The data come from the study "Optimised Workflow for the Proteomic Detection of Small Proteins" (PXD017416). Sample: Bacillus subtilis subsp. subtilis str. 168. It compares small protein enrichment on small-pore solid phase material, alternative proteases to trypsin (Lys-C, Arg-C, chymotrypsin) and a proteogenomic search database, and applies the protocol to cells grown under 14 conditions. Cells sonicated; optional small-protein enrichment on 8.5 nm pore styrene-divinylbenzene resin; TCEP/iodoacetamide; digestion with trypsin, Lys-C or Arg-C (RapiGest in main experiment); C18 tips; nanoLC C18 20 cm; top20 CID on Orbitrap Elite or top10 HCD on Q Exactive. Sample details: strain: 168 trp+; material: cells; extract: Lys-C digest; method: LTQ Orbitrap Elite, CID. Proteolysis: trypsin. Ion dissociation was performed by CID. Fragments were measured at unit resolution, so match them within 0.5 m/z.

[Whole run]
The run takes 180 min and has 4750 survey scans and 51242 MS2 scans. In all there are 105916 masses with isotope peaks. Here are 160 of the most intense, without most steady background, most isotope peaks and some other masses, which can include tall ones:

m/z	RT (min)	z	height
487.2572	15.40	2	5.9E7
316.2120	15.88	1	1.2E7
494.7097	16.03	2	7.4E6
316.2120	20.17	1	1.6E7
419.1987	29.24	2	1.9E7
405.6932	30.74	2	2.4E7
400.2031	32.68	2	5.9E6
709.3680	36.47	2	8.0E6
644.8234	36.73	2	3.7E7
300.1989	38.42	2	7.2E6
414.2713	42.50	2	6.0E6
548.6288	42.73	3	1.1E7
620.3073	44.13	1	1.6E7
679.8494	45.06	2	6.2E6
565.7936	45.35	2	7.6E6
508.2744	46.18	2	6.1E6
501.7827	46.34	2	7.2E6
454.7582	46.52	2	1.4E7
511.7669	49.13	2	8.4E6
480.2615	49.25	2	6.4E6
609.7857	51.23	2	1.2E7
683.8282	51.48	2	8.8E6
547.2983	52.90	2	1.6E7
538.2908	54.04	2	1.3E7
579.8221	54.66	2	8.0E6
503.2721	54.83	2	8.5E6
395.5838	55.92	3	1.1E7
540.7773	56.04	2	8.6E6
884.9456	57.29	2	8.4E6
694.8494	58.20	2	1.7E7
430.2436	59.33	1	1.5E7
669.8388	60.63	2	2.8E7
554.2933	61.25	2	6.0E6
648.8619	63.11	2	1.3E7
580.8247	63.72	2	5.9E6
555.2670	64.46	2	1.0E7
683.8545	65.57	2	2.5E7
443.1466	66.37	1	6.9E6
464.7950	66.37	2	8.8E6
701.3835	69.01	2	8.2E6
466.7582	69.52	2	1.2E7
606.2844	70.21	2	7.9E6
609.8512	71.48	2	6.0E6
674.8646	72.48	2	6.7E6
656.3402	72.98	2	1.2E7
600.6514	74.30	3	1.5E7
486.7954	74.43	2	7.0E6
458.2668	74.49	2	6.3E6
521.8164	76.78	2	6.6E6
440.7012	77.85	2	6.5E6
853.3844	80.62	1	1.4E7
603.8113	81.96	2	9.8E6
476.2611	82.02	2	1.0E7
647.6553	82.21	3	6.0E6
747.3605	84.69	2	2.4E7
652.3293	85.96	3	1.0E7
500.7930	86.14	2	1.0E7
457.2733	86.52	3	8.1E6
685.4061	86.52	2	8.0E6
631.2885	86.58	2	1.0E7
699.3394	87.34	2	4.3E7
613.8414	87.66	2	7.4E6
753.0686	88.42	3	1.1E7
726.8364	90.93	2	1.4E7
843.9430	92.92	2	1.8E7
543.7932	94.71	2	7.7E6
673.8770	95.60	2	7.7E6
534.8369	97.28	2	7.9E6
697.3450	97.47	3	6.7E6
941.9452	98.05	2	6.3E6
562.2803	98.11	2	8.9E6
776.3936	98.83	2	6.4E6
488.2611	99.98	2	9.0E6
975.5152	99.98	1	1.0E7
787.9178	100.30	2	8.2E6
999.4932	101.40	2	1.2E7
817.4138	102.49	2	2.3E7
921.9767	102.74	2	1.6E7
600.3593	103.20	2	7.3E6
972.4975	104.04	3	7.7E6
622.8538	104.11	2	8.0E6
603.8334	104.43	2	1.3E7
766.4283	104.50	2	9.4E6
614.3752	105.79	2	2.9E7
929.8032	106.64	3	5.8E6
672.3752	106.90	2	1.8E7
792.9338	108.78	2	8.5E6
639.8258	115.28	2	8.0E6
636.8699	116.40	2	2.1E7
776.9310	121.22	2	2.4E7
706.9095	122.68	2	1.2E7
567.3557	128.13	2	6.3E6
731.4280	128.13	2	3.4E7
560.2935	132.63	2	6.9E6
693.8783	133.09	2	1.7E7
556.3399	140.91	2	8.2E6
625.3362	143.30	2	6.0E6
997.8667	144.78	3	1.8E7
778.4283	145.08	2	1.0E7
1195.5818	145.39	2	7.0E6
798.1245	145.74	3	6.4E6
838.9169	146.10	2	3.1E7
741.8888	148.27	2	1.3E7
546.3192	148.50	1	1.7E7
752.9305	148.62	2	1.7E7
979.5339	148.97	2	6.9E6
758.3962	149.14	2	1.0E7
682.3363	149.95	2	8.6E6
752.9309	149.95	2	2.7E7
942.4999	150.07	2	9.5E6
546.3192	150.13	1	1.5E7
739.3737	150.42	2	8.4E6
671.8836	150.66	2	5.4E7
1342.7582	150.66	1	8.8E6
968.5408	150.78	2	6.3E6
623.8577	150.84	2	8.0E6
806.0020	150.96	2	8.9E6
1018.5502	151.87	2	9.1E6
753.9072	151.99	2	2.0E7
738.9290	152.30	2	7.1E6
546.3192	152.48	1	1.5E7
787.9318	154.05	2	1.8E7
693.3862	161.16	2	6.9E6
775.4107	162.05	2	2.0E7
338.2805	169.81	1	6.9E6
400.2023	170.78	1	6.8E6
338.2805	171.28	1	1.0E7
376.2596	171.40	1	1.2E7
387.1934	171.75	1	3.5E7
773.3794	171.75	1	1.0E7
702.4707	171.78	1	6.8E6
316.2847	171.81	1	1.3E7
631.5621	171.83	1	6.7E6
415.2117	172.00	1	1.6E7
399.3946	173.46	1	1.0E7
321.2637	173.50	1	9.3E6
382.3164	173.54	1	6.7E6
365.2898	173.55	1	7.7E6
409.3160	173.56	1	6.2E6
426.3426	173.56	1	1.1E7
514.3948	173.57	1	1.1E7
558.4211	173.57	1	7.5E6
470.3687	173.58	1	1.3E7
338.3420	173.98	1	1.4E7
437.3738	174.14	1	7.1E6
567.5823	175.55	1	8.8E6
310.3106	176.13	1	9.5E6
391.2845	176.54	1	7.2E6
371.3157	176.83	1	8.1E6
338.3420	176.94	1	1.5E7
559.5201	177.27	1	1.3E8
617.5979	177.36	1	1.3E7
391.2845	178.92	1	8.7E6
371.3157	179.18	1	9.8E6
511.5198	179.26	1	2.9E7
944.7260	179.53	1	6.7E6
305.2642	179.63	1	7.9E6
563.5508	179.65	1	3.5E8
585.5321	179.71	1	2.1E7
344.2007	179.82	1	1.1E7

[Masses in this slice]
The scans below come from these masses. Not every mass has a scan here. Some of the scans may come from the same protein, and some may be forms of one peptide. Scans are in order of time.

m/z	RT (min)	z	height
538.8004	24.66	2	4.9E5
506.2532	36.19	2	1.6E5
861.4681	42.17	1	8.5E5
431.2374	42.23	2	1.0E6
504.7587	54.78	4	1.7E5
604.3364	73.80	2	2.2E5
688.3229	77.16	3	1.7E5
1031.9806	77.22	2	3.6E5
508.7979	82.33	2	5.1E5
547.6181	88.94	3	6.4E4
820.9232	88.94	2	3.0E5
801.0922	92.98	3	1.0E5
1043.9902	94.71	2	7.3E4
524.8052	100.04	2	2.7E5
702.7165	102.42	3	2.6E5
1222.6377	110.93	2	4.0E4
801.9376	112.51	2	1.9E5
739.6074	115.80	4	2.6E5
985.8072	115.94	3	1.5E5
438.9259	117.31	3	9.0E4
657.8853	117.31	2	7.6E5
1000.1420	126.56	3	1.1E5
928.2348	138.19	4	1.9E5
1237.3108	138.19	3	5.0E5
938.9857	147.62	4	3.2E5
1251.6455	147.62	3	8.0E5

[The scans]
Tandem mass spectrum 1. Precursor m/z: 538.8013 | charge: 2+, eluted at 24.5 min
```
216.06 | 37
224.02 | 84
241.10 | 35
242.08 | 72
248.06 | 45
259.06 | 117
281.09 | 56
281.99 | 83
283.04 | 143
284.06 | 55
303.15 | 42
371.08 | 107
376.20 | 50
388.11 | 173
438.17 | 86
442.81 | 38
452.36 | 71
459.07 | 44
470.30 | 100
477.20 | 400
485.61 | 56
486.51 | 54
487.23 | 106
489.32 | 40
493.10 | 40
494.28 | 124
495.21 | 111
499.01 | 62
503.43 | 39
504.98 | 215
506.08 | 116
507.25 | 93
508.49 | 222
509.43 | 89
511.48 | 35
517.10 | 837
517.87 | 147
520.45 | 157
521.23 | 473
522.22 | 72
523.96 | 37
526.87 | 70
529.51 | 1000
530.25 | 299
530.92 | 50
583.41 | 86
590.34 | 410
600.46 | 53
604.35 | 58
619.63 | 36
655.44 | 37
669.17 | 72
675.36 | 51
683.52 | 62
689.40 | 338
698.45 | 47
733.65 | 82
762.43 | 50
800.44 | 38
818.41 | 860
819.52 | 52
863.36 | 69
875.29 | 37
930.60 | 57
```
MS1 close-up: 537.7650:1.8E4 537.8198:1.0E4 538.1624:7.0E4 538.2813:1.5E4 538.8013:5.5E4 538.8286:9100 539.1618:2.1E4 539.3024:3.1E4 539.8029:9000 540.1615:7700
Matches: {"SK[Carbamyl]EVLTQTK": "fair", "[Carbamyl]-SKEVLTQTK": "speculative"}
The doubt is over which residue is modified.
Interpreted peaks (best match): 241.10 (b2-H2O), 242.08 (b2-NH3), 248.06 (y2), 259.06 (b2), 371.08 (b3-NH3), 376.20 (y3), 388.11 (b3), 477.20 (y4), 487.23 (b4), 529.51 (p-H2O²⁺), 590.34 (y5), 689.40 (y6), 800.44 (y7-H2O), 818.41 (y7), 819.52 (y7 isotope)

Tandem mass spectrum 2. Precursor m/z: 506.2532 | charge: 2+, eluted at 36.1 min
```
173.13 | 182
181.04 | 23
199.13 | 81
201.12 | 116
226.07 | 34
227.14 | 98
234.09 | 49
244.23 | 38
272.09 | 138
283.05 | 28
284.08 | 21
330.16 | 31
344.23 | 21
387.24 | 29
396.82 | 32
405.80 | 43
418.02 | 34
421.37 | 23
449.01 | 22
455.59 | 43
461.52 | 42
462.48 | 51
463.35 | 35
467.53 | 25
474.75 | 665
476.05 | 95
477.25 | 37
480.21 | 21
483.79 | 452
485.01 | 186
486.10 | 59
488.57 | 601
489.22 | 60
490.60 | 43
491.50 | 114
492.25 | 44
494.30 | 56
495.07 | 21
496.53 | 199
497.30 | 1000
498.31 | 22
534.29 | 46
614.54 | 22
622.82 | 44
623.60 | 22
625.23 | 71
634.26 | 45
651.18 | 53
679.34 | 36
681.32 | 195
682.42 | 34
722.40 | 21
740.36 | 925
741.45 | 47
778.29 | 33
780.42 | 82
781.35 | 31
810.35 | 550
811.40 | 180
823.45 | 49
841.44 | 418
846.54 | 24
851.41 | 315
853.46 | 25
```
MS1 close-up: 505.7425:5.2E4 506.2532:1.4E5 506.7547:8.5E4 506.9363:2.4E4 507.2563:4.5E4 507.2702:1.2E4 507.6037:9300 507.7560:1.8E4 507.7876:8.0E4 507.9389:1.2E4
Matches: {"[Carbamidomethyl]-LTDEYVSK": "tentative"}
Interpreted peaks: 234.09 (y2), 244.23 (a2), 272.09 (b2), 387.24 (b3), 496.53 (y4), 497.30 (p-H2O²⁺), 679.34 (b5), 722.40 (y6-H2O), 740.36 (y6), 741.45 (y6 isotope), 778.29 (b6), 823.45 (y7-H2O), 841.44 (y7)

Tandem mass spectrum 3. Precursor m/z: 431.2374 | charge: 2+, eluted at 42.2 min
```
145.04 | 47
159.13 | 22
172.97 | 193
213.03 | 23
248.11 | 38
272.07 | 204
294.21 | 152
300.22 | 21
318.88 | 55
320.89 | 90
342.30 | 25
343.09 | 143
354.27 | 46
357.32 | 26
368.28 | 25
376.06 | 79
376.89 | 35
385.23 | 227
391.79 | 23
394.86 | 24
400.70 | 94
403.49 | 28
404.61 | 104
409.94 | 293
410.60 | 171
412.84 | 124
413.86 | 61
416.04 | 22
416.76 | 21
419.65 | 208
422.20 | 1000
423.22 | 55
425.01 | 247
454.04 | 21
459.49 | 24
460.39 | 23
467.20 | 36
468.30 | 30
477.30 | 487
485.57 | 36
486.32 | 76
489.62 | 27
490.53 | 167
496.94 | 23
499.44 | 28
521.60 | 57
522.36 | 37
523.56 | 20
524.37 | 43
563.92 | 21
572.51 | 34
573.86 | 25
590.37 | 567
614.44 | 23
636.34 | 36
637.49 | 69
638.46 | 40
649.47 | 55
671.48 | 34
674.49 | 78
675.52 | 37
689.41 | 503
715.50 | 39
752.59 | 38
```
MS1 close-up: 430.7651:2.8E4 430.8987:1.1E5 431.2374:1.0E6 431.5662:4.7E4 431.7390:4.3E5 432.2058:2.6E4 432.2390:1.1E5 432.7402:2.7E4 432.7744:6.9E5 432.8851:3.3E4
Matches: {"[Carbamyl]-EVLTQTK": "good"}
Interpreted peaks: 145.04 (a1), 172.97 (b1), 248.11 (y2), 272.07 (b2), 385.23 (b3), 422.20 (p-H2O²⁺), 477.30 (y4), 486.32 (b4), 590.37 (y5), 614.44 (b5), 671.48 (y6-H2O), 689.41 (y6), 715.50 (b6)

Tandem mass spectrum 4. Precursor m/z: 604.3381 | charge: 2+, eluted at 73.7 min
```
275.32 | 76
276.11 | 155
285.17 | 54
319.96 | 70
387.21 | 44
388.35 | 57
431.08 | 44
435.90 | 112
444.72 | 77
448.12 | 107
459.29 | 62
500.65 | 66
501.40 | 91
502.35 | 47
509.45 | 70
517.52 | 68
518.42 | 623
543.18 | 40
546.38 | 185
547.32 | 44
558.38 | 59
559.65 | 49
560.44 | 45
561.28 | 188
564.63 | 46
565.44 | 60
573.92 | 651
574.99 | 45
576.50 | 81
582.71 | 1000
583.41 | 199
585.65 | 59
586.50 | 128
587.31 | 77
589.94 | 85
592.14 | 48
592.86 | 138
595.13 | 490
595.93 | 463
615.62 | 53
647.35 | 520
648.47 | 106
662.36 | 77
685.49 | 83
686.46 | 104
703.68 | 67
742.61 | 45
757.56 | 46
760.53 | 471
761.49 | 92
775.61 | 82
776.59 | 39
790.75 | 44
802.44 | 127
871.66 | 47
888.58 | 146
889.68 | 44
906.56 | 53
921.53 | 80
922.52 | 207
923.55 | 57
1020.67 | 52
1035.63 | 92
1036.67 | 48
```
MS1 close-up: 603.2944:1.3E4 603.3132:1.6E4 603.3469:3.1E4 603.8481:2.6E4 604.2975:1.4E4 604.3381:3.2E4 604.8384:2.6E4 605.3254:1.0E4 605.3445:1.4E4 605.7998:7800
Matches: {"[Carbamyl]-EFQLTSAIKK": "good"}
Interpreted peaks: 275.32 (y2), 388.35 (y3), 431.08 (b3-NH3), 435.90 (y8-H2O²⁺), 448.12 (b3), 459.29 (y4), 518.42 (y9²⁺), 543.18 (b4-H2O), 546.38 (y5), 547.32 (y5 isotope), 561.28 (b4), 595.13 (p-H2O²⁺), 647.35 (y6), 648.47 (y6 isotope), 662.36 (b5), 760.53 (y7), 761.49 (y7 isotope), 802.44 (b7-H2O), 888.58 (y8), 889.68 (y8 isotope), 1035.63 (y9), 1036.67 (y9 isotope)

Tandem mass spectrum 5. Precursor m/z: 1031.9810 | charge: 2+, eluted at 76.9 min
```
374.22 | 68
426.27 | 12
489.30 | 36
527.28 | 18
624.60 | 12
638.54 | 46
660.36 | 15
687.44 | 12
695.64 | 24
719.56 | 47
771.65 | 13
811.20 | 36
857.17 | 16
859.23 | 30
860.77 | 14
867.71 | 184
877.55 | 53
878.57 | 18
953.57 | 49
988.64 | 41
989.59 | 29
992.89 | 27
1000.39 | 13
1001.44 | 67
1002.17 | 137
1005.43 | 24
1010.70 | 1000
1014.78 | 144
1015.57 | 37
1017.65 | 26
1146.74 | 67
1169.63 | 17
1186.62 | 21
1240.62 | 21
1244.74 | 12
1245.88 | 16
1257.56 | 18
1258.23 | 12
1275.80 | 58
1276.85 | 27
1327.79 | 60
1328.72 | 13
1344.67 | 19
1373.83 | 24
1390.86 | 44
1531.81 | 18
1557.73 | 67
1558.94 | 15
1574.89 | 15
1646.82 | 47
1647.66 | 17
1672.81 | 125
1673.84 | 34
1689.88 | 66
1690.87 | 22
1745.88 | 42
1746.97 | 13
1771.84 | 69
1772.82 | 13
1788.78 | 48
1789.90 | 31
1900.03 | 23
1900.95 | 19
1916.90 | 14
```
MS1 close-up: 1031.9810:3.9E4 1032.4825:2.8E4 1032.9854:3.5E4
Matches: {"[Carbamyl]-NGDITEDELRASTEDVQK": "good"}
Interpreted peaks: 374.22 (y3), 489.30 (y4), 638.54 (y11²⁺), 719.56 (y6), 811.20 (y14²⁺), 867.71 (y15²⁺), 877.55 (y8), 878.57 (y8 isotope), 953.57 (y17²⁺), 1146.74 (y10), 1186.62 (b10), 1240.62 (b11-NH3), 1275.80 (y11), 1276.85 (y11 isotope), 1327.79 (b12-NH3), 1328.72 (b12-NH3 isotope), 1344.67 (b12), 1373.83 (y12-NH3), 1390.86 (y12), 1557.73 (b14-NH3), 1574.89 (b14), 1672.81 (b15-NH3), 1673.84 (b15-NH3 isotope), 1689.88 (b15), 1690.87 (b15 isotope), 1771.84 (b16-NH3), 1772.82 (b16-NH3 isotope), 1788.78 (b16), 1789.90 (b16 isotope), 1900.03 (b17-NH3), 1900.95 (b17-NH3 isotope)

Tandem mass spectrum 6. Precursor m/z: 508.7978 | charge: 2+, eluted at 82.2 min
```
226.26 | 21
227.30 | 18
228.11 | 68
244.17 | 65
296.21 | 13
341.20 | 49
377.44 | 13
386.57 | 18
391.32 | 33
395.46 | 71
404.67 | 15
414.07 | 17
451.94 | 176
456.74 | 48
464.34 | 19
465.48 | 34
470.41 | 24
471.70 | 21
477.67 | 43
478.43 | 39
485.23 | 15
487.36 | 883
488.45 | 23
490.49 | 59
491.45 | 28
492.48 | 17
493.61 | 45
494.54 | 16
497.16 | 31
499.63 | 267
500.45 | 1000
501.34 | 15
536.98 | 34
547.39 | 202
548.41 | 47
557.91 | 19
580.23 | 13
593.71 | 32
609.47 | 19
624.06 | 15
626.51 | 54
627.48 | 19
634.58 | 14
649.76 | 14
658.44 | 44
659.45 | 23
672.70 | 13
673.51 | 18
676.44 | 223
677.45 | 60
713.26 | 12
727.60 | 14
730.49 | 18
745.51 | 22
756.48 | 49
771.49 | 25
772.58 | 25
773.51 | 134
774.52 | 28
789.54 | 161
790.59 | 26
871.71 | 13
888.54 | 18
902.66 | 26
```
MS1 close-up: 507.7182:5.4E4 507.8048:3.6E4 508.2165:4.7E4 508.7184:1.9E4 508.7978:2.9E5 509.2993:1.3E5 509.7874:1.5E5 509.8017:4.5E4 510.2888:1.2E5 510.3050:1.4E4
Matches: {"[Carbamyl]-ALLERFPK": "good"}
Interpreted peaks: 226.26 (y2-H2O), 228.11 (b2), 244.17 (y2), 341.20 (b3), 391.32 (y3), 395.46 (y6²⁺), 451.94 (y7²⁺), 470.41 (b4), 499.63 (p-H2O²⁺), 547.39 (y4), 548.41 (y4 isotope), 626.51 (b5), 627.48 (b5 isotope), 658.44 (y5-H2O), 676.44 (y5), 677.45 (y5 isotope), 745.51 (a6), 756.48 (b6-NH3), 771.49 (y6-H2O), 773.51 (b6), 774.52 (b6 isotope), 789.54 (y6), 790.59 (y6 isotope), 902.66 (y7)

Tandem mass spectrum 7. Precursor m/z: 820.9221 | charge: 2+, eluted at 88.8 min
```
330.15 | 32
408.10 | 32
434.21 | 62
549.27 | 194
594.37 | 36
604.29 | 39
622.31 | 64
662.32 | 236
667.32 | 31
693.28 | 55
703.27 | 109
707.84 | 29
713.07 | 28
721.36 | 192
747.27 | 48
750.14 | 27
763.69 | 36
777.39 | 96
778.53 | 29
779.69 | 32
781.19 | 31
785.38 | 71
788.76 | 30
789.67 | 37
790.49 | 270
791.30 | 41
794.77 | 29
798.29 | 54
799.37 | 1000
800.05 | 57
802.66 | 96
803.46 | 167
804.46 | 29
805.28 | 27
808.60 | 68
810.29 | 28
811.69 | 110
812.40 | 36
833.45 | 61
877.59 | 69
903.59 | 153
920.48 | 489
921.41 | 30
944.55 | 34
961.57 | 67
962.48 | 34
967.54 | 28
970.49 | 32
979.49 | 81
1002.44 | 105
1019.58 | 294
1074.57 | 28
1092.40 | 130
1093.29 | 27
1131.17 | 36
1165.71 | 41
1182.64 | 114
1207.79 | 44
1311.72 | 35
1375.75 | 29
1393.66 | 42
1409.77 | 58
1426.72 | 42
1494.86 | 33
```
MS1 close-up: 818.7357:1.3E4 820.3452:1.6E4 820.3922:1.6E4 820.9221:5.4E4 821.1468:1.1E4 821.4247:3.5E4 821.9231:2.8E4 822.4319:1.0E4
Matches: {"LTDEYVSK[Carbamyl]IDSVTK": "good"}
Interpreted peaks: 434.21 (y4), 549.27 (y5), 594.37 (a5), 604.29 (b5-H2O), 622.31 (b5), 662.32 (y6), 693.28 (a6), 703.27 (b6-H2O), 721.36 (b6), 790.49 (b7-H2O), 791.30 (b7-H2O isotope), 811.69 (p-H2O²⁺), 833.45 (y7), 920.48 (y8), 921.41 (y8 isotope), 961.57 (b8-H2O), 979.49 (b8), 1002.44 (y9-NH3), 1019.58 (y9), 1074.57 (b9-H2O), 1092.40 (b9), 1093.29 (b9 isotope), 1182.64 (y10), 1311.72 (y11), 1375.75 (b12-H2O), 1393.66 (b12), 1409.77 (y12-NH3), 1426.72 (y12), 1494.86 (b13)

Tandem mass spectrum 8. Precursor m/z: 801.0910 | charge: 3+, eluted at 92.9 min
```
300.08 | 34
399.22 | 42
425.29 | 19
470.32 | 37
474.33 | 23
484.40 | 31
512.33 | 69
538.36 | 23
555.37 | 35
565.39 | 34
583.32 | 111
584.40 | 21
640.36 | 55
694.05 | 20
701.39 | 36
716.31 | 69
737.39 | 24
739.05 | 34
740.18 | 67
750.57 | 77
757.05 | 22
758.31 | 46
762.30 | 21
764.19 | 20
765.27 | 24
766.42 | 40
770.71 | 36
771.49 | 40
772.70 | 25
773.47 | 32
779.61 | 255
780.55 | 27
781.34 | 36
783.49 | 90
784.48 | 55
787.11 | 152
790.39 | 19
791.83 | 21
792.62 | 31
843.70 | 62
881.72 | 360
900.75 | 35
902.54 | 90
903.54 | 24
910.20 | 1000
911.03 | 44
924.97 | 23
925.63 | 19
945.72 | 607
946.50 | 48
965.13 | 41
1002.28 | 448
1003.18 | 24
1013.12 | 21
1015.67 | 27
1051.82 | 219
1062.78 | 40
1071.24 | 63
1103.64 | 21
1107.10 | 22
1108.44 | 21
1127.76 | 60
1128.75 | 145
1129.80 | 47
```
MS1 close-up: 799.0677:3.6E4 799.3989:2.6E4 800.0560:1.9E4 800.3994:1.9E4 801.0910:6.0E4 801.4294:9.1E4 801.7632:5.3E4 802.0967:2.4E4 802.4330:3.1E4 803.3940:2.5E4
Matches: {"GEIVIAGPSVSRGYLGEPELTEK": "firm"}
Interpreted peaks: 300.08 (b3), 399.22 (b4), 512.33 (b5), 583.32 (b6), 584.40 (b6 isotope), 640.36 (b7), 716.31 (y6), 737.39 (b8), 750.57 (b15²⁺), 881.72 (y16²⁺), 902.54 (y8), 903.54 (y8 isotope), 910.20 (y17²⁺), 945.72 (y18²⁺), 1002.28 (y19²⁺), 1013.12 (b20²⁺), 1015.67 (y9), 1051.82 (y20²⁺)

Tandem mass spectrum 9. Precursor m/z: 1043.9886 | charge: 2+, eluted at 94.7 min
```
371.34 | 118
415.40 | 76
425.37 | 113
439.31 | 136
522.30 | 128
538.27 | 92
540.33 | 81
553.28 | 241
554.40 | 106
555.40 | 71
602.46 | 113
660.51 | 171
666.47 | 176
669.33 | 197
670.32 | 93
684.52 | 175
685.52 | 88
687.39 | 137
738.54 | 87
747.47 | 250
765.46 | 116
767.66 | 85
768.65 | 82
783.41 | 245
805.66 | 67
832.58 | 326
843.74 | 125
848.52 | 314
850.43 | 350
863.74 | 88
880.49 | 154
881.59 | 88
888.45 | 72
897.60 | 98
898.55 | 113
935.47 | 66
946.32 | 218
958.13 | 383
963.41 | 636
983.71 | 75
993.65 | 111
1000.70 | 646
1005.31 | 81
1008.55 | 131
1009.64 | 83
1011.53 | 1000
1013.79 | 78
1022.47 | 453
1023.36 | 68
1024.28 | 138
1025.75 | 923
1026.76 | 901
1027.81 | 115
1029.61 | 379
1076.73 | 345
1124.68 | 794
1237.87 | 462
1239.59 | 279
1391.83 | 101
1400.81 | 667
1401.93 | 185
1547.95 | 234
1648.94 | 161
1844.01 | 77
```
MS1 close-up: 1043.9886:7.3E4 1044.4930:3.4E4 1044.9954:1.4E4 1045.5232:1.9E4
Matches: {"[Carbamyl]-EHETFYIIYTSGSTGNPK": "good"}
Interpreted peaks: 415.40 (y4), 439.31 (b3), 522.30 (b4-H2O), 540.33 (b4), 660.51 (y7), 669.33 (b5-H2O), 670.32 (b5-H2O isotope), 687.39 (b5), 747.47 (y8), 765.46 (y14-H2O²⁺), 848.52 (y9), 850.43 (b6), 880.49 (y16-H2O²⁺), 935.47 (a7), 958.13 (y17²⁺), 963.41 (b7), 993.65 (y10-H2O), 1011.53 (y10), 1076.73 (b8), 1124.68 (y11), 1237.87 (y12), 1239.59 (b9), 1400.81 (y13), 1401.93 (y13 isotope), 1547.95 (y14), 1648.94 (y15), 1844.01 (b16)

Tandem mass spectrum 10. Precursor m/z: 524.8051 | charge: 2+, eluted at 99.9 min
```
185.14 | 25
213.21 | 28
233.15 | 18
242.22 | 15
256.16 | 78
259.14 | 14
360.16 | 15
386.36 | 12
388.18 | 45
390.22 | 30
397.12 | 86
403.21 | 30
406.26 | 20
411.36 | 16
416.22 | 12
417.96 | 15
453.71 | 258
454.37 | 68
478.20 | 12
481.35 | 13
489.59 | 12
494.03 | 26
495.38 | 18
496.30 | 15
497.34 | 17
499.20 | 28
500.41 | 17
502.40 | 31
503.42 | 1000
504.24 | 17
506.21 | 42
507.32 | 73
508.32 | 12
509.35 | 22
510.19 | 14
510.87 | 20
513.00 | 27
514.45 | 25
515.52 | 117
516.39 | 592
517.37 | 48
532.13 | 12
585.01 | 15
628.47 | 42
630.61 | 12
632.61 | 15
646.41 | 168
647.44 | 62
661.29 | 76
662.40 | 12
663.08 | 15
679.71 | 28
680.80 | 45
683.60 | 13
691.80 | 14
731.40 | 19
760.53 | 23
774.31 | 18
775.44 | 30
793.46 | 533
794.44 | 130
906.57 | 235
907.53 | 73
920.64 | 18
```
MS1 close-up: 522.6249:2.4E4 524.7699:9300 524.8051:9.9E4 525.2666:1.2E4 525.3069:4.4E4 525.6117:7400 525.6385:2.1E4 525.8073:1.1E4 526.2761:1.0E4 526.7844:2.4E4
Matches: {"[Carbamyl]-VLFEELKK": "good"}
Interpreted peaks: 256.16 (b2), 397.12 (y6²⁺), 403.21 (b3), 453.71 (y7²⁺), 515.52 (p-H2O²⁺), 628.47 (y5-H2O), 646.41 (y5), 647.44 (y5 isotope), 661.29 (b5), 662.40 (b5 isotope), 775.44 (y6-H2O), 793.46 (y6), 794.44 (y6 isotope), 906.57 (y7), 907.53 (y7 isotope)

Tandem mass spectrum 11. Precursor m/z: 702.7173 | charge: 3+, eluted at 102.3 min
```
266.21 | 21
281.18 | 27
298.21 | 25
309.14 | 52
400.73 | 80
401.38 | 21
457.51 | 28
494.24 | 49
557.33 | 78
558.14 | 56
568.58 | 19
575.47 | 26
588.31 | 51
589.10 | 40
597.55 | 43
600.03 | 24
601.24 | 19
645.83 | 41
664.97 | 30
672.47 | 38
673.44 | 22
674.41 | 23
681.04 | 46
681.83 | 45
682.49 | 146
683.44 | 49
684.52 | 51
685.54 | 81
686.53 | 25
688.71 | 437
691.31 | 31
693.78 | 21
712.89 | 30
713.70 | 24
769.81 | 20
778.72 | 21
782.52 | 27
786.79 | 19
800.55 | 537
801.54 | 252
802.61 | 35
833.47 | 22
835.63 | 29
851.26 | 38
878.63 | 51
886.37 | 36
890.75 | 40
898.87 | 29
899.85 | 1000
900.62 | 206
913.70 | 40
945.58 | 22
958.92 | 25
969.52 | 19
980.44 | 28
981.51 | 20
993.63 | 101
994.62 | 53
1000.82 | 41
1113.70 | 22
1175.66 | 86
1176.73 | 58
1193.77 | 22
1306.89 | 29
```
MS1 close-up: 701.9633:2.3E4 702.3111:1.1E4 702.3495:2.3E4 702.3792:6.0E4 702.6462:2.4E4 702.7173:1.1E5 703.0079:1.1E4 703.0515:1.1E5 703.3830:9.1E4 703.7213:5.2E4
Matches: {"[Carbamyl]-AGHPYIPVDLSIPSERIAK": "fair"}
Interpreted peaks: 281.18 (a3), 400.73 (y7²⁺), 597.55 (b11²⁺), 682.49 (b6), 683.44 (b6 isotope), 685.54 (y6-H2O), 769.81 (y14²⁺), 800.55 (y7), 801.54 (y7 isotope), 851.26 (y15²⁺), 878.63 (b8), 899.85 (y16²⁺), 913.70 (y8), 993.63 (b9), 994.62 (b9 isotope), 1000.82 (y9), 1113.70 (y10), 1175.66 (b11-H2O), 1176.73 (b11-H2O isotope), 1193.77 (b11), 1306.89 (b12)

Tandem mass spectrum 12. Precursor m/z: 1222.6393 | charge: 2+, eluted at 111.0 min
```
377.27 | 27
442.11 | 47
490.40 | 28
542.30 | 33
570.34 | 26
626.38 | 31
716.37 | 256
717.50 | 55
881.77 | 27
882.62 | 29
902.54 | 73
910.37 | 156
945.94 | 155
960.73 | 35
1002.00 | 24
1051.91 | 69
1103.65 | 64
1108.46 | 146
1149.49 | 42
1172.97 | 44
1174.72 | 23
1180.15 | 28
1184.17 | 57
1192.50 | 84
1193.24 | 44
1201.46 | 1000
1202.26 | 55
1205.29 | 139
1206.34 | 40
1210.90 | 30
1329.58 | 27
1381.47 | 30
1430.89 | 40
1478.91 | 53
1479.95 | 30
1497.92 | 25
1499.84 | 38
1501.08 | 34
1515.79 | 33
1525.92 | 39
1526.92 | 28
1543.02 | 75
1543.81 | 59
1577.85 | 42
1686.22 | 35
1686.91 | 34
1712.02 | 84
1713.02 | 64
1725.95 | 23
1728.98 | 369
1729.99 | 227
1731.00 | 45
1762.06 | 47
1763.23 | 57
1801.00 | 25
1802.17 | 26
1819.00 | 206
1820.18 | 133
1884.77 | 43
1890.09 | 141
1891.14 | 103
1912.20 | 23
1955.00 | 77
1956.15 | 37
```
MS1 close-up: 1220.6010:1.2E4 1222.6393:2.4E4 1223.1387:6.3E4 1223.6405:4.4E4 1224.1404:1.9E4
Compared with scan 8, this peptide measures about 43.01 Da heavier. Shared peaks include that scan's y6, y8, y16²⁺, y17²⁺, y18²⁺ and y20²⁺. Moved by the same mass: scan 8's b4 to 442.11, b6 to 626.38.
Matches: {"[Carbamyl]-GEIVIAGPSVSRGYLGEPELTEK": "good"}
Interpreted peaks: 377.27 (y3), 442.11 (b4), 490.40 (y4), 626.38 (b6), 716.37 (y6), 717.50 (y6 isotope), 881.77 (y16²⁺), 902.54 (y8), 910.37 (y17²⁺), 945.94 (y18²⁺), 1051.91 (y20²⁺), 1108.46 (y21²⁺), 1172.97 (y22²⁺), 1478.91 (y13), 1479.95 (y13 isotope), 1525.92 (b15-NH3), 1526.92 (b15-NH3 isotope), 1543.02 (b15), 1577.85 (y14), 1712.02 (b17-NH3), 1713.02 (b17-NH3 isotope), 1728.98 (b17), 1729.99 (b17 isotope), 1762.06 (y16), 1763.23 (y16 isotope), 1801.00 (y17-H2O), 1802.17 (y17-H2O isotope), 1819.00 (y17), 1820.18 (y17 isotope), 1890.09 (y18), 1891.14 (y18 isotope), 1955.00 (b19), 1956.15 (b19 isotope)

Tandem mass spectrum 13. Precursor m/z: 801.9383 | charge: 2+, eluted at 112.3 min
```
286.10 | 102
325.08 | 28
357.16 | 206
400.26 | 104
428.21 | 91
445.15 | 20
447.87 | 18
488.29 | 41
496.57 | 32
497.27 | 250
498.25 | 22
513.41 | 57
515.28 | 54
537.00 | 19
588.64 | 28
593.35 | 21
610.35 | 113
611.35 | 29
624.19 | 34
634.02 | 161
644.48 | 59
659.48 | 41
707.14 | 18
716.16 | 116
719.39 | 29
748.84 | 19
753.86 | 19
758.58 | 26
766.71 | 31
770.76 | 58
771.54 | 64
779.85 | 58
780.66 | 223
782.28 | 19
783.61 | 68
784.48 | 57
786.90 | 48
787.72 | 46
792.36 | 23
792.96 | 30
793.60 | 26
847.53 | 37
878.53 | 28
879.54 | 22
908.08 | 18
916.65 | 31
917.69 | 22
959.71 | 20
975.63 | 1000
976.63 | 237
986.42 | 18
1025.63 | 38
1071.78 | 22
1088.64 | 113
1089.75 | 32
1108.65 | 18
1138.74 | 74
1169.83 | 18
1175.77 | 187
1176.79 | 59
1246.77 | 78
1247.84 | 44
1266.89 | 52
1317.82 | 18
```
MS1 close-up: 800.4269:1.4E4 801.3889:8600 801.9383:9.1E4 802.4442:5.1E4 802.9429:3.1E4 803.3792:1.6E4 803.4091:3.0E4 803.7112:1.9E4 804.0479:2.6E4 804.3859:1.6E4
Matches: {"[Carbamyl]-ELAASLPAYMIPRK": "good"}
Interpreted peaks: 286.10 (b2), 357.16 (b3), 400.26 (y3), 428.21 (b4), 488.29 (y8²⁺), 497.27 (b5-H2O), 513.41 (y4), 515.28 (b5), 610.35 (b6-H2O), 644.48 (y5), 659.48 (y12²⁺), 716.16 (y13²⁺), 792.96 (p-H2O²⁺), 878.53 (y7), 975.63 (y8), 976.63 (y8 isotope), 1088.64 (y9), 1089.75 (y9 isotope), 1175.77 (y10), 1176.79 (y10 isotope), 1246.77 (y11), 1247.84 (y11 isotope)

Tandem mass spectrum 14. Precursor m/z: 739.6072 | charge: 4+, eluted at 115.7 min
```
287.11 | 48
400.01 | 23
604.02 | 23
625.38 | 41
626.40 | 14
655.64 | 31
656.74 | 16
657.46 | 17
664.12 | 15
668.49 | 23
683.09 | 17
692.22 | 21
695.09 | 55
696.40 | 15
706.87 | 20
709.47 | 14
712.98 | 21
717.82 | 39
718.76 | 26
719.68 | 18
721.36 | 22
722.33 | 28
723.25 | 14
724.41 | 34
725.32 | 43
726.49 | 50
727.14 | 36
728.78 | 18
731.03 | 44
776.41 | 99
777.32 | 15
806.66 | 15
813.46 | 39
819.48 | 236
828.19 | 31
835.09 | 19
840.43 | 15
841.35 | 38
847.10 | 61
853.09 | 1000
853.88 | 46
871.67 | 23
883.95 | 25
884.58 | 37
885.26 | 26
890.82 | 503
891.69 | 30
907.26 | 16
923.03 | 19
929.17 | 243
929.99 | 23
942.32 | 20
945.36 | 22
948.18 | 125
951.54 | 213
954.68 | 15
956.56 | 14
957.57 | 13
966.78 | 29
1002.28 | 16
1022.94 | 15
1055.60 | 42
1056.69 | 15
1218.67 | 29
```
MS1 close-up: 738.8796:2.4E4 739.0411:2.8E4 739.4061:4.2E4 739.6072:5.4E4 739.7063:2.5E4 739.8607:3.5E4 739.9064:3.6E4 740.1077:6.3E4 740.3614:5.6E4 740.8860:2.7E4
Matches: {"NGDITEDELRASTEDVQKLTDEYVSK": "firm"}
Interpreted peaks: 287.11 (b3), 400.01 (b4), 625.38 (y5), 626.40 (y5 isotope), 712.98 (y12²⁺), 722.33 (y6-H2O), 723.25 (y6-H2O isotope), 776.41 (y20³⁺), 828.19 (y14²⁺), 841.35 (y7), 853.09 (y22³⁺), 871.67 (y15²⁺), 890.82 (y23³⁺), 929.17 (y24³⁺ or b17-NH3²⁺), 948.18 (y25³⁺)

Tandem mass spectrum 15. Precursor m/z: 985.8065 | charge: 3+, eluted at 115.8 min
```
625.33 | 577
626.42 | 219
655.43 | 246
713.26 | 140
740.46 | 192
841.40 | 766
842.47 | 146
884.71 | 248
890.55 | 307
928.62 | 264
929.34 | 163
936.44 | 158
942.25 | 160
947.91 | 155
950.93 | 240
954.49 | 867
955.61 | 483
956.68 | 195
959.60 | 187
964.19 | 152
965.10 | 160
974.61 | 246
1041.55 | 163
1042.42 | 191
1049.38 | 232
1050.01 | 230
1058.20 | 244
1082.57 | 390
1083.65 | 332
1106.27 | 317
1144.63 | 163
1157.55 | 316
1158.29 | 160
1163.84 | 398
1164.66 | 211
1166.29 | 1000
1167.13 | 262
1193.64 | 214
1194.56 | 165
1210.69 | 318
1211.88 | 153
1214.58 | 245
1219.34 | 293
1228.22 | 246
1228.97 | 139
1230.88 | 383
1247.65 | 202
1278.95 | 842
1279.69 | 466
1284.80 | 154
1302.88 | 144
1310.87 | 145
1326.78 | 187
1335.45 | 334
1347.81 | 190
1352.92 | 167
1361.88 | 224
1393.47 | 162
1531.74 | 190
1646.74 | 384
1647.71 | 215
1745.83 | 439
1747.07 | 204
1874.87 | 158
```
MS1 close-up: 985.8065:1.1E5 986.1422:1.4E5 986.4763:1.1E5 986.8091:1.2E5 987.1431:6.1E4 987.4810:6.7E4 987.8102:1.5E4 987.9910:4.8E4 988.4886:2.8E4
Same neutral mass as scan 14, at another charge and at about the same time. The peaks in common include that scan's y5, y7, y23³⁺ and y25³⁺.
Matches: {"NGDITEDELRASTEDVQKLTDEYVSK": "firm"}
Interpreted peaks: 625.33 (y5), 626.42 (y5 isotope), 655.43 (y11²⁺), 740.46 (y6), 841.40 (y7), 842.47 (y7 isotope), 890.55 (y23³⁺), 928.62 (b17-H2O²⁺), 936.44 (y8-H2O), 947.91 (y25³⁺), 954.49 (y8), 955.61 (y8 isotope), 1041.55 (y18²⁺), 1058.20 (b19²⁺), 1082.57 (y9), 1083.65 (y9 isotope), 1106.27 (y19²⁺), 1163.84 (y20²⁺), 1166.29 (b21²⁺), 1193.64 (y10-NH3), 1194.56 (y10-NH3 isotope), 1210.69 (y10), 1211.88 (y10 isotope), 1214.58 (b11), 1219.34 (y21-H2O²⁺), 1228.22 (y21²⁺), 1230.88 (b22²⁺), 1278.95 (y22²⁺), 1335.45 (y23²⁺), 1361.88 (b24²⁺), 1531.74 (b14), 1646.74 (b15), 1647.71 (b15 isotope), 1745.83 (b16)

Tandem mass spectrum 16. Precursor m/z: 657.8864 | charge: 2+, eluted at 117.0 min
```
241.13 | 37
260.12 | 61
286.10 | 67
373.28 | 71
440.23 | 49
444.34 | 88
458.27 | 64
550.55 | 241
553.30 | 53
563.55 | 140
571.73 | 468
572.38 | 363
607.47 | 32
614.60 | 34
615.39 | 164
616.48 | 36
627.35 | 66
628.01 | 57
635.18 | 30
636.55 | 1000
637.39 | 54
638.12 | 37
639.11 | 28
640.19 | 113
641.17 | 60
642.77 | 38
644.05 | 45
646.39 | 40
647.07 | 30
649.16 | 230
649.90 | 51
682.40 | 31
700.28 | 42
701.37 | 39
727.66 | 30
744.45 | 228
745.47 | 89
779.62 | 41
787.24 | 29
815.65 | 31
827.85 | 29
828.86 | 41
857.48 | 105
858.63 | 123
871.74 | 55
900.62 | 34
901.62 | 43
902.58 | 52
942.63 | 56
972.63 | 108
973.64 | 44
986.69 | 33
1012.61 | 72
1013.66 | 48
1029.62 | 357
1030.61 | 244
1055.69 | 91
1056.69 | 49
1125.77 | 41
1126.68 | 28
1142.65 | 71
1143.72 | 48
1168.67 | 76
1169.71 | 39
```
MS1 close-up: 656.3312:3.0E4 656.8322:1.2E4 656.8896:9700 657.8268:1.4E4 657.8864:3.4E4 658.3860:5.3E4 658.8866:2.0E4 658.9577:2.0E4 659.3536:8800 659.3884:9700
Matches: {"TAIGDIEK[Carbamyl]AILK": "good"}
Interpreted peaks: 260.12 (y2), 286.10 (b3), 373.28 (y3), 440.23 (b5-H2O), 444.34 (y4), 458.27 (b5), 553.30 (b6-H2O), 571.73 (y10²⁺), 607.47 (y11²⁺), 615.39 (y5), 616.48 (y5 isotope), 649.16 (p-H2O²⁺), 682.40 (b7-H2O), 700.28 (b7), 744.45 (y6), 745.47 (y6 isotope), 857.48 (y7), 942.63 (b9), 972.63 (y8), 973.64 (y8 isotope), 1012.61 (y9-NH3), 1013.66 (y9-NH3 isotope), 1029.62 (y9), 1030.61 (y9 isotope), 1055.69 (b10), 1056.69 (b10 isotope), 1142.65 (y10), 1143.72 (y10 isotope), 1168.67 (b11), 1169.71 (b11 isotope)

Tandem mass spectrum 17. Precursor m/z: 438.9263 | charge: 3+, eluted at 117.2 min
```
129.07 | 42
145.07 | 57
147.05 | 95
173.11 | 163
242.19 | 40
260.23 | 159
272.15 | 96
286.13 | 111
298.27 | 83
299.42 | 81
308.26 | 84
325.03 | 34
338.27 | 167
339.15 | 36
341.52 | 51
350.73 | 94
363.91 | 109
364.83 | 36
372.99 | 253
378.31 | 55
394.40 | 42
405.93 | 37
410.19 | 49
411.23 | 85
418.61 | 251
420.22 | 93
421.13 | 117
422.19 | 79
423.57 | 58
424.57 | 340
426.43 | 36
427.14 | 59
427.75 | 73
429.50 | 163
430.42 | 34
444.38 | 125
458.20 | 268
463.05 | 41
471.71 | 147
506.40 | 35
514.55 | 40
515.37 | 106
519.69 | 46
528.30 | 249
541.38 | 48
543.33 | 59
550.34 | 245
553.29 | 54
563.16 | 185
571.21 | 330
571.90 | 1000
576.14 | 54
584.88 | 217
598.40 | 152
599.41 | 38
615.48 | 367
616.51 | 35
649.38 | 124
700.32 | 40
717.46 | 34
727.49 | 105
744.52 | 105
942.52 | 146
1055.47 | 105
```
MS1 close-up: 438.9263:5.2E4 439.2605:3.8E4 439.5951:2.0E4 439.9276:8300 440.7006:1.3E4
The same neutral mass as scan 16, in a different charge state and at about the same time. Shared peaks include scan 16's b7, b9, b10, y2, y4, y5, y6 and y10²⁺.
Matches: {"TAIGDIEK[Carbamyl]AILK": "good"}
Interpreted peaks: 129.07 (y1-H2O), 145.07 (a2), 147.05 (y1), 173.11 (b2), 242.19 (y2-H2O), 260.23 (y2), 286.13 (b3 or b6²⁺), 308.26 (y5²⁺), 350.73 (b7²⁺), 363.91 (y6-H2O²⁺), 372.99 (y6²⁺), 429.50 (y7²⁺), 444.38 (y4), 458.20 (b5), 471.71 (b9²⁺), 506.40 (y9-H2O²⁺), 515.37 (y9²⁺), 528.30 (b10²⁺), 553.29 (b6-H2O), 571.90 (y10²⁺), 584.88 (b11²⁺), 598.40 (y5-NH3 or y11-H2O²⁺), 615.48 (y5), 616.51 (y5 isotope), 700.32 (b7), 727.49 (y6-NH3), 744.52 (y6), 942.52 (b9), 1055.47 (b10)

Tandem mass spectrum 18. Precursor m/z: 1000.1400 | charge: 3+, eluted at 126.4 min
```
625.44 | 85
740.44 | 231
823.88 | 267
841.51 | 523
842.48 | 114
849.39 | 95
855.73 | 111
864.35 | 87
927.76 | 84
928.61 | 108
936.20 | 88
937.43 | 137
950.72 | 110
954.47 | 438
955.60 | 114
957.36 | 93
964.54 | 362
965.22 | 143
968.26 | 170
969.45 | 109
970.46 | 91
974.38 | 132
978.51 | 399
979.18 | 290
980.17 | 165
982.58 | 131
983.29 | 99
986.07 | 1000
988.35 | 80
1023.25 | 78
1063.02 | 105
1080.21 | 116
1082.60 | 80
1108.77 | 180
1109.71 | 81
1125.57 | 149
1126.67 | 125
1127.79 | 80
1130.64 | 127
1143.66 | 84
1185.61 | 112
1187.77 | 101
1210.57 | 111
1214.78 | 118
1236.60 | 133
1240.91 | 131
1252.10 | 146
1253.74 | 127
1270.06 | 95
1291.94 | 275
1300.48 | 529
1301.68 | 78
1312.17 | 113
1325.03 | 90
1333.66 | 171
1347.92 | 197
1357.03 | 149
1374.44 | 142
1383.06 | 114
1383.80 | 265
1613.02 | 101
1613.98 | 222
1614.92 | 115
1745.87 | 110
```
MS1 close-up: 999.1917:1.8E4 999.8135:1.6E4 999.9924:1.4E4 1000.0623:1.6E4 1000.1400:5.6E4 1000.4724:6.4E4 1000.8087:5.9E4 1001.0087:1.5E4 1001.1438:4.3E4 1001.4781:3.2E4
Compared with scan 14, the neutral mass is about 43.00 Da heavier. Shared peaks include that scan's y5 and y7. Shifted by that mass, divided by the ion's charge: that scan's y14²⁺ to 849.39.
Matches: {"NGDITEDELRASTEDVQK[Carbamyl]LTDEYVSK": "good"}
Interpreted peaks: 625.44 (y5), 740.44 (y6), 823.88 (b15²⁺), 841.51 (y7), 842.48 (y7 isotope), 849.39 (y14²⁺), 928.61 (y16²⁺ or b17-H2O²⁺), 954.47 (y8), 955.60 (y8 isotope), 1023.25 (b18²⁺), 1063.02 (y18²⁺), 1125.57 (y9), 1126.67 (y9 isotope), 1143.66 (b10), 1187.77 (b21²⁺), 1214.78 (b11), 1236.60 (y10-NH3), 1252.10 (b22²⁺), 1253.74 (y10), 1300.48 (y22²⁺), 1333.66 (b23²⁺), 1357.03 (y23²⁺), 1383.06 (b24²⁺), 1745.87 (b16)

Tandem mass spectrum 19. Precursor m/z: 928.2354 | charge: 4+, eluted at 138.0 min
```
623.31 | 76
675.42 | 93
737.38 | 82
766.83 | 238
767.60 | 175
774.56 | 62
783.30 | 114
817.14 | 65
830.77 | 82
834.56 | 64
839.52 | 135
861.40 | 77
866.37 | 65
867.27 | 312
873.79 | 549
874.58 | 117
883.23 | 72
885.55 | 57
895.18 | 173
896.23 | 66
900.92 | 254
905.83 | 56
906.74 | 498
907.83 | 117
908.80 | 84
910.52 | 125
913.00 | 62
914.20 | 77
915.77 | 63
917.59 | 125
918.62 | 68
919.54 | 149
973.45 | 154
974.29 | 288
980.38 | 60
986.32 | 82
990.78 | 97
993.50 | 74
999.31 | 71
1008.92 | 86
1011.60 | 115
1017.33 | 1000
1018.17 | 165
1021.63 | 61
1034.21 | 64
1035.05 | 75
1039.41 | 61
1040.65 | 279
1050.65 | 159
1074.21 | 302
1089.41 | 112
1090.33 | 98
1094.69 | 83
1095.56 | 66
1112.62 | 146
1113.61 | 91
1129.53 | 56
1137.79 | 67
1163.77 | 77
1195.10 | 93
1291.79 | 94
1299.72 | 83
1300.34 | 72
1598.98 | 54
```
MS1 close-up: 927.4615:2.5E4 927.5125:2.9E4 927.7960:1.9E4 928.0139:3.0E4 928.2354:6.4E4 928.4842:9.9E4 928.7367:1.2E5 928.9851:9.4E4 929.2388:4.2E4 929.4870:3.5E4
Matches: {"VTVEYYGAQTPLNQLSSINVPEARMLVITPYDK": "good"}
Interpreted peaks: 623.31 (y5), 737.38 (b6-H2O), 766.83 (y13²⁺), 834.56 (y22³⁺), 867.27 (y23³⁺), 873.79 (y15²⁺ or b16-H2O²⁺), 917.59 (b17-H2O²⁺), 973.45 (y17²⁺), 993.50 (b9-H2O), 1011.60 (b9), 1017.33 (y18²⁺), 1089.41 (b20²⁺), 1094.69 (y29³⁺ or b10-H2O), 1112.62 (b10), 1113.61 (b10 isotope), 1195.10 (y21²⁺), 1299.72 (y23²⁺)

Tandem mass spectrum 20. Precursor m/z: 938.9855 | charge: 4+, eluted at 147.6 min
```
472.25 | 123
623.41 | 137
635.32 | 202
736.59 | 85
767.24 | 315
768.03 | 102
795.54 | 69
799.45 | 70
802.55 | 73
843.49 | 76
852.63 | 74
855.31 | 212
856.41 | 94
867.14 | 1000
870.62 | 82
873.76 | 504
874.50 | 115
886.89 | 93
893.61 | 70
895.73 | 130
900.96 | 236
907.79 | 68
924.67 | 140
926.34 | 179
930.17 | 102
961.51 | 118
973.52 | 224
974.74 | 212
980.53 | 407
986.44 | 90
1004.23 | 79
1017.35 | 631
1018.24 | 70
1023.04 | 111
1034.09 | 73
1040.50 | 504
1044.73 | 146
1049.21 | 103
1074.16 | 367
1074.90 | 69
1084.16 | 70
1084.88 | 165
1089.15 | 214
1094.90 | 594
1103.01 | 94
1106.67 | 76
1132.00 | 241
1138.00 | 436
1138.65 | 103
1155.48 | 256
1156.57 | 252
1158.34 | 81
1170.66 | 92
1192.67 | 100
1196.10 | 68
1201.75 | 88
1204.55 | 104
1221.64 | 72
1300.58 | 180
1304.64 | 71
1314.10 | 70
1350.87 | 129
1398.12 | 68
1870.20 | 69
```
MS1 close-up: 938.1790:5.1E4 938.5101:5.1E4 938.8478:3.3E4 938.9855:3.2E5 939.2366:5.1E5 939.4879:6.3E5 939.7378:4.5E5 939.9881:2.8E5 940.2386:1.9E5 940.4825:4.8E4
Compared with scan 19, this peptide measures about 43.00 Da heavier. Shared peaks include scan 19's y5, y13²⁺, y17²⁺, y18²⁺ and y23³⁺. Shifted by that mass: scan 19's b10 to 1155.48.
Matches: {"[Carbamyl]-VTVEYYGAQTPLNQLSSINVPEARMLVITPYDK": "good"}
Interpreted peaks: 472.25 (b4), 623.41 (y5), 635.32 (b5), 767.24 (y13²⁺), 855.31 (b7), 856.41 (b7 isotope), 867.14 (y23³⁺), 873.76 (y15²⁺), 926.34 (b8), 930.17 (y16²⁺), 973.52 (y17²⁺), 1017.35 (y18²⁺), 1040.50 (y28³⁺), 1094.90 (y29³⁺), 1138.00 (y20²⁺), 1155.48 (b10), 1170.66 (y31³⁺), 1204.55 (y32³⁺)

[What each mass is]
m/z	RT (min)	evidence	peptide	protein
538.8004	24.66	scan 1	SK[Carbamyl]EVLTQTK (site uncertain)	frr
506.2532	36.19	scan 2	[Carbamidomethyl]-LTDEYVSK (uncertain)	frr, if the peptide is right
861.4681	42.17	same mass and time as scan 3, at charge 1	[Carbamyl]-EVLTQTK	frr
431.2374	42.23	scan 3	[Carbamyl]-EVLTQTK	frr
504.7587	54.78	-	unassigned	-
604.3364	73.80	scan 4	[Carbamyl]-EFQLTSAIKK	dltA
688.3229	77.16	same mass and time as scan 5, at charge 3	[Carbamyl]-NGDITEDELRASTEDVQK	frr
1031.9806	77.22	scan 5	[Carbamyl]-NGDITEDELRASTEDVQK	frr
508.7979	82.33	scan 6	[Carbamyl]-ALLERFPK	dltA
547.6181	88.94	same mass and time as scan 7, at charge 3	LTDEYVSK[Carbamyl]IDSVTK	frr
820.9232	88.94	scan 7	LTDEYVSK[Carbamyl]IDSVTK	frr
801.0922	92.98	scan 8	GEIVIAGPSVSRGYLGEPELTEK	dltA
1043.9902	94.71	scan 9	[Carbamyl]-EHETFYIIYTSGSTGNPK	dltA
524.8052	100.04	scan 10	[Carbamyl]-VLFEELKK	dltA
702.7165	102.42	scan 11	[Carbamyl]-AGHPYIPVDLSIPSERIAK (uncertain)	dltA, if the peptide is right
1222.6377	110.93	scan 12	[Carbamyl]-GEIVIAGPSVSRGYLGEPELTEK	dltA
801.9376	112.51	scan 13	[Carbamyl]-ELAASLPAYMIPRK	dltA
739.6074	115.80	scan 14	NGDITEDELRASTEDVQKLTDEYVSK	frr
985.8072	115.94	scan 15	NGDITEDELRASTEDVQKLTDEYVSK	frr
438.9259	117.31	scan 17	TAIGDIEK[Carbamyl]AILK	frr
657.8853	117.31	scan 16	TAIGDIEK[Carbamyl]AILK	frr
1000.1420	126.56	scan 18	NGDITEDELRASTEDVQK[Carbamyl]LTDEYVSK	frr
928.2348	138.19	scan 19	VTVEYYGAQTPLNQLSSINVPEARMLVITPYDK	frr
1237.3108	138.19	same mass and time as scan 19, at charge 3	VTVEYYGAQTPLNQLSSINVPEARMLVITPYDK	frr
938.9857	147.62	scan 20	[Carbamyl]-VTVEYYGAQTPLNQLSSINVPEARMLVITPYDK	frr
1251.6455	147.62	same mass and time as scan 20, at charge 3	[Carbamyl]-VTVEYYGAQTPLNQLSSINVPEARMLVITPYDK	frr

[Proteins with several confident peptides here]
- Scans 1, 3, 5, 7, 14, 15, 16, 17, 18, 19 and 20: 7 peptides of Ribosome-recycling factor (frr, P81101). These scans cover residues 2-10, 40-84 and 145-176 of its 185 residues. Scan 2 may belong here too.
- Scans 4, 6, 8, 9, 10, 12 and 13: 6 peptides of D-alanine--D-alanyl carrier protein ligase (dltA, P39581). These scans cover residues 142-159, 225-232, 279-286, 345-367 and 454-477 of its 503 residues. Scan 11 may belong here too.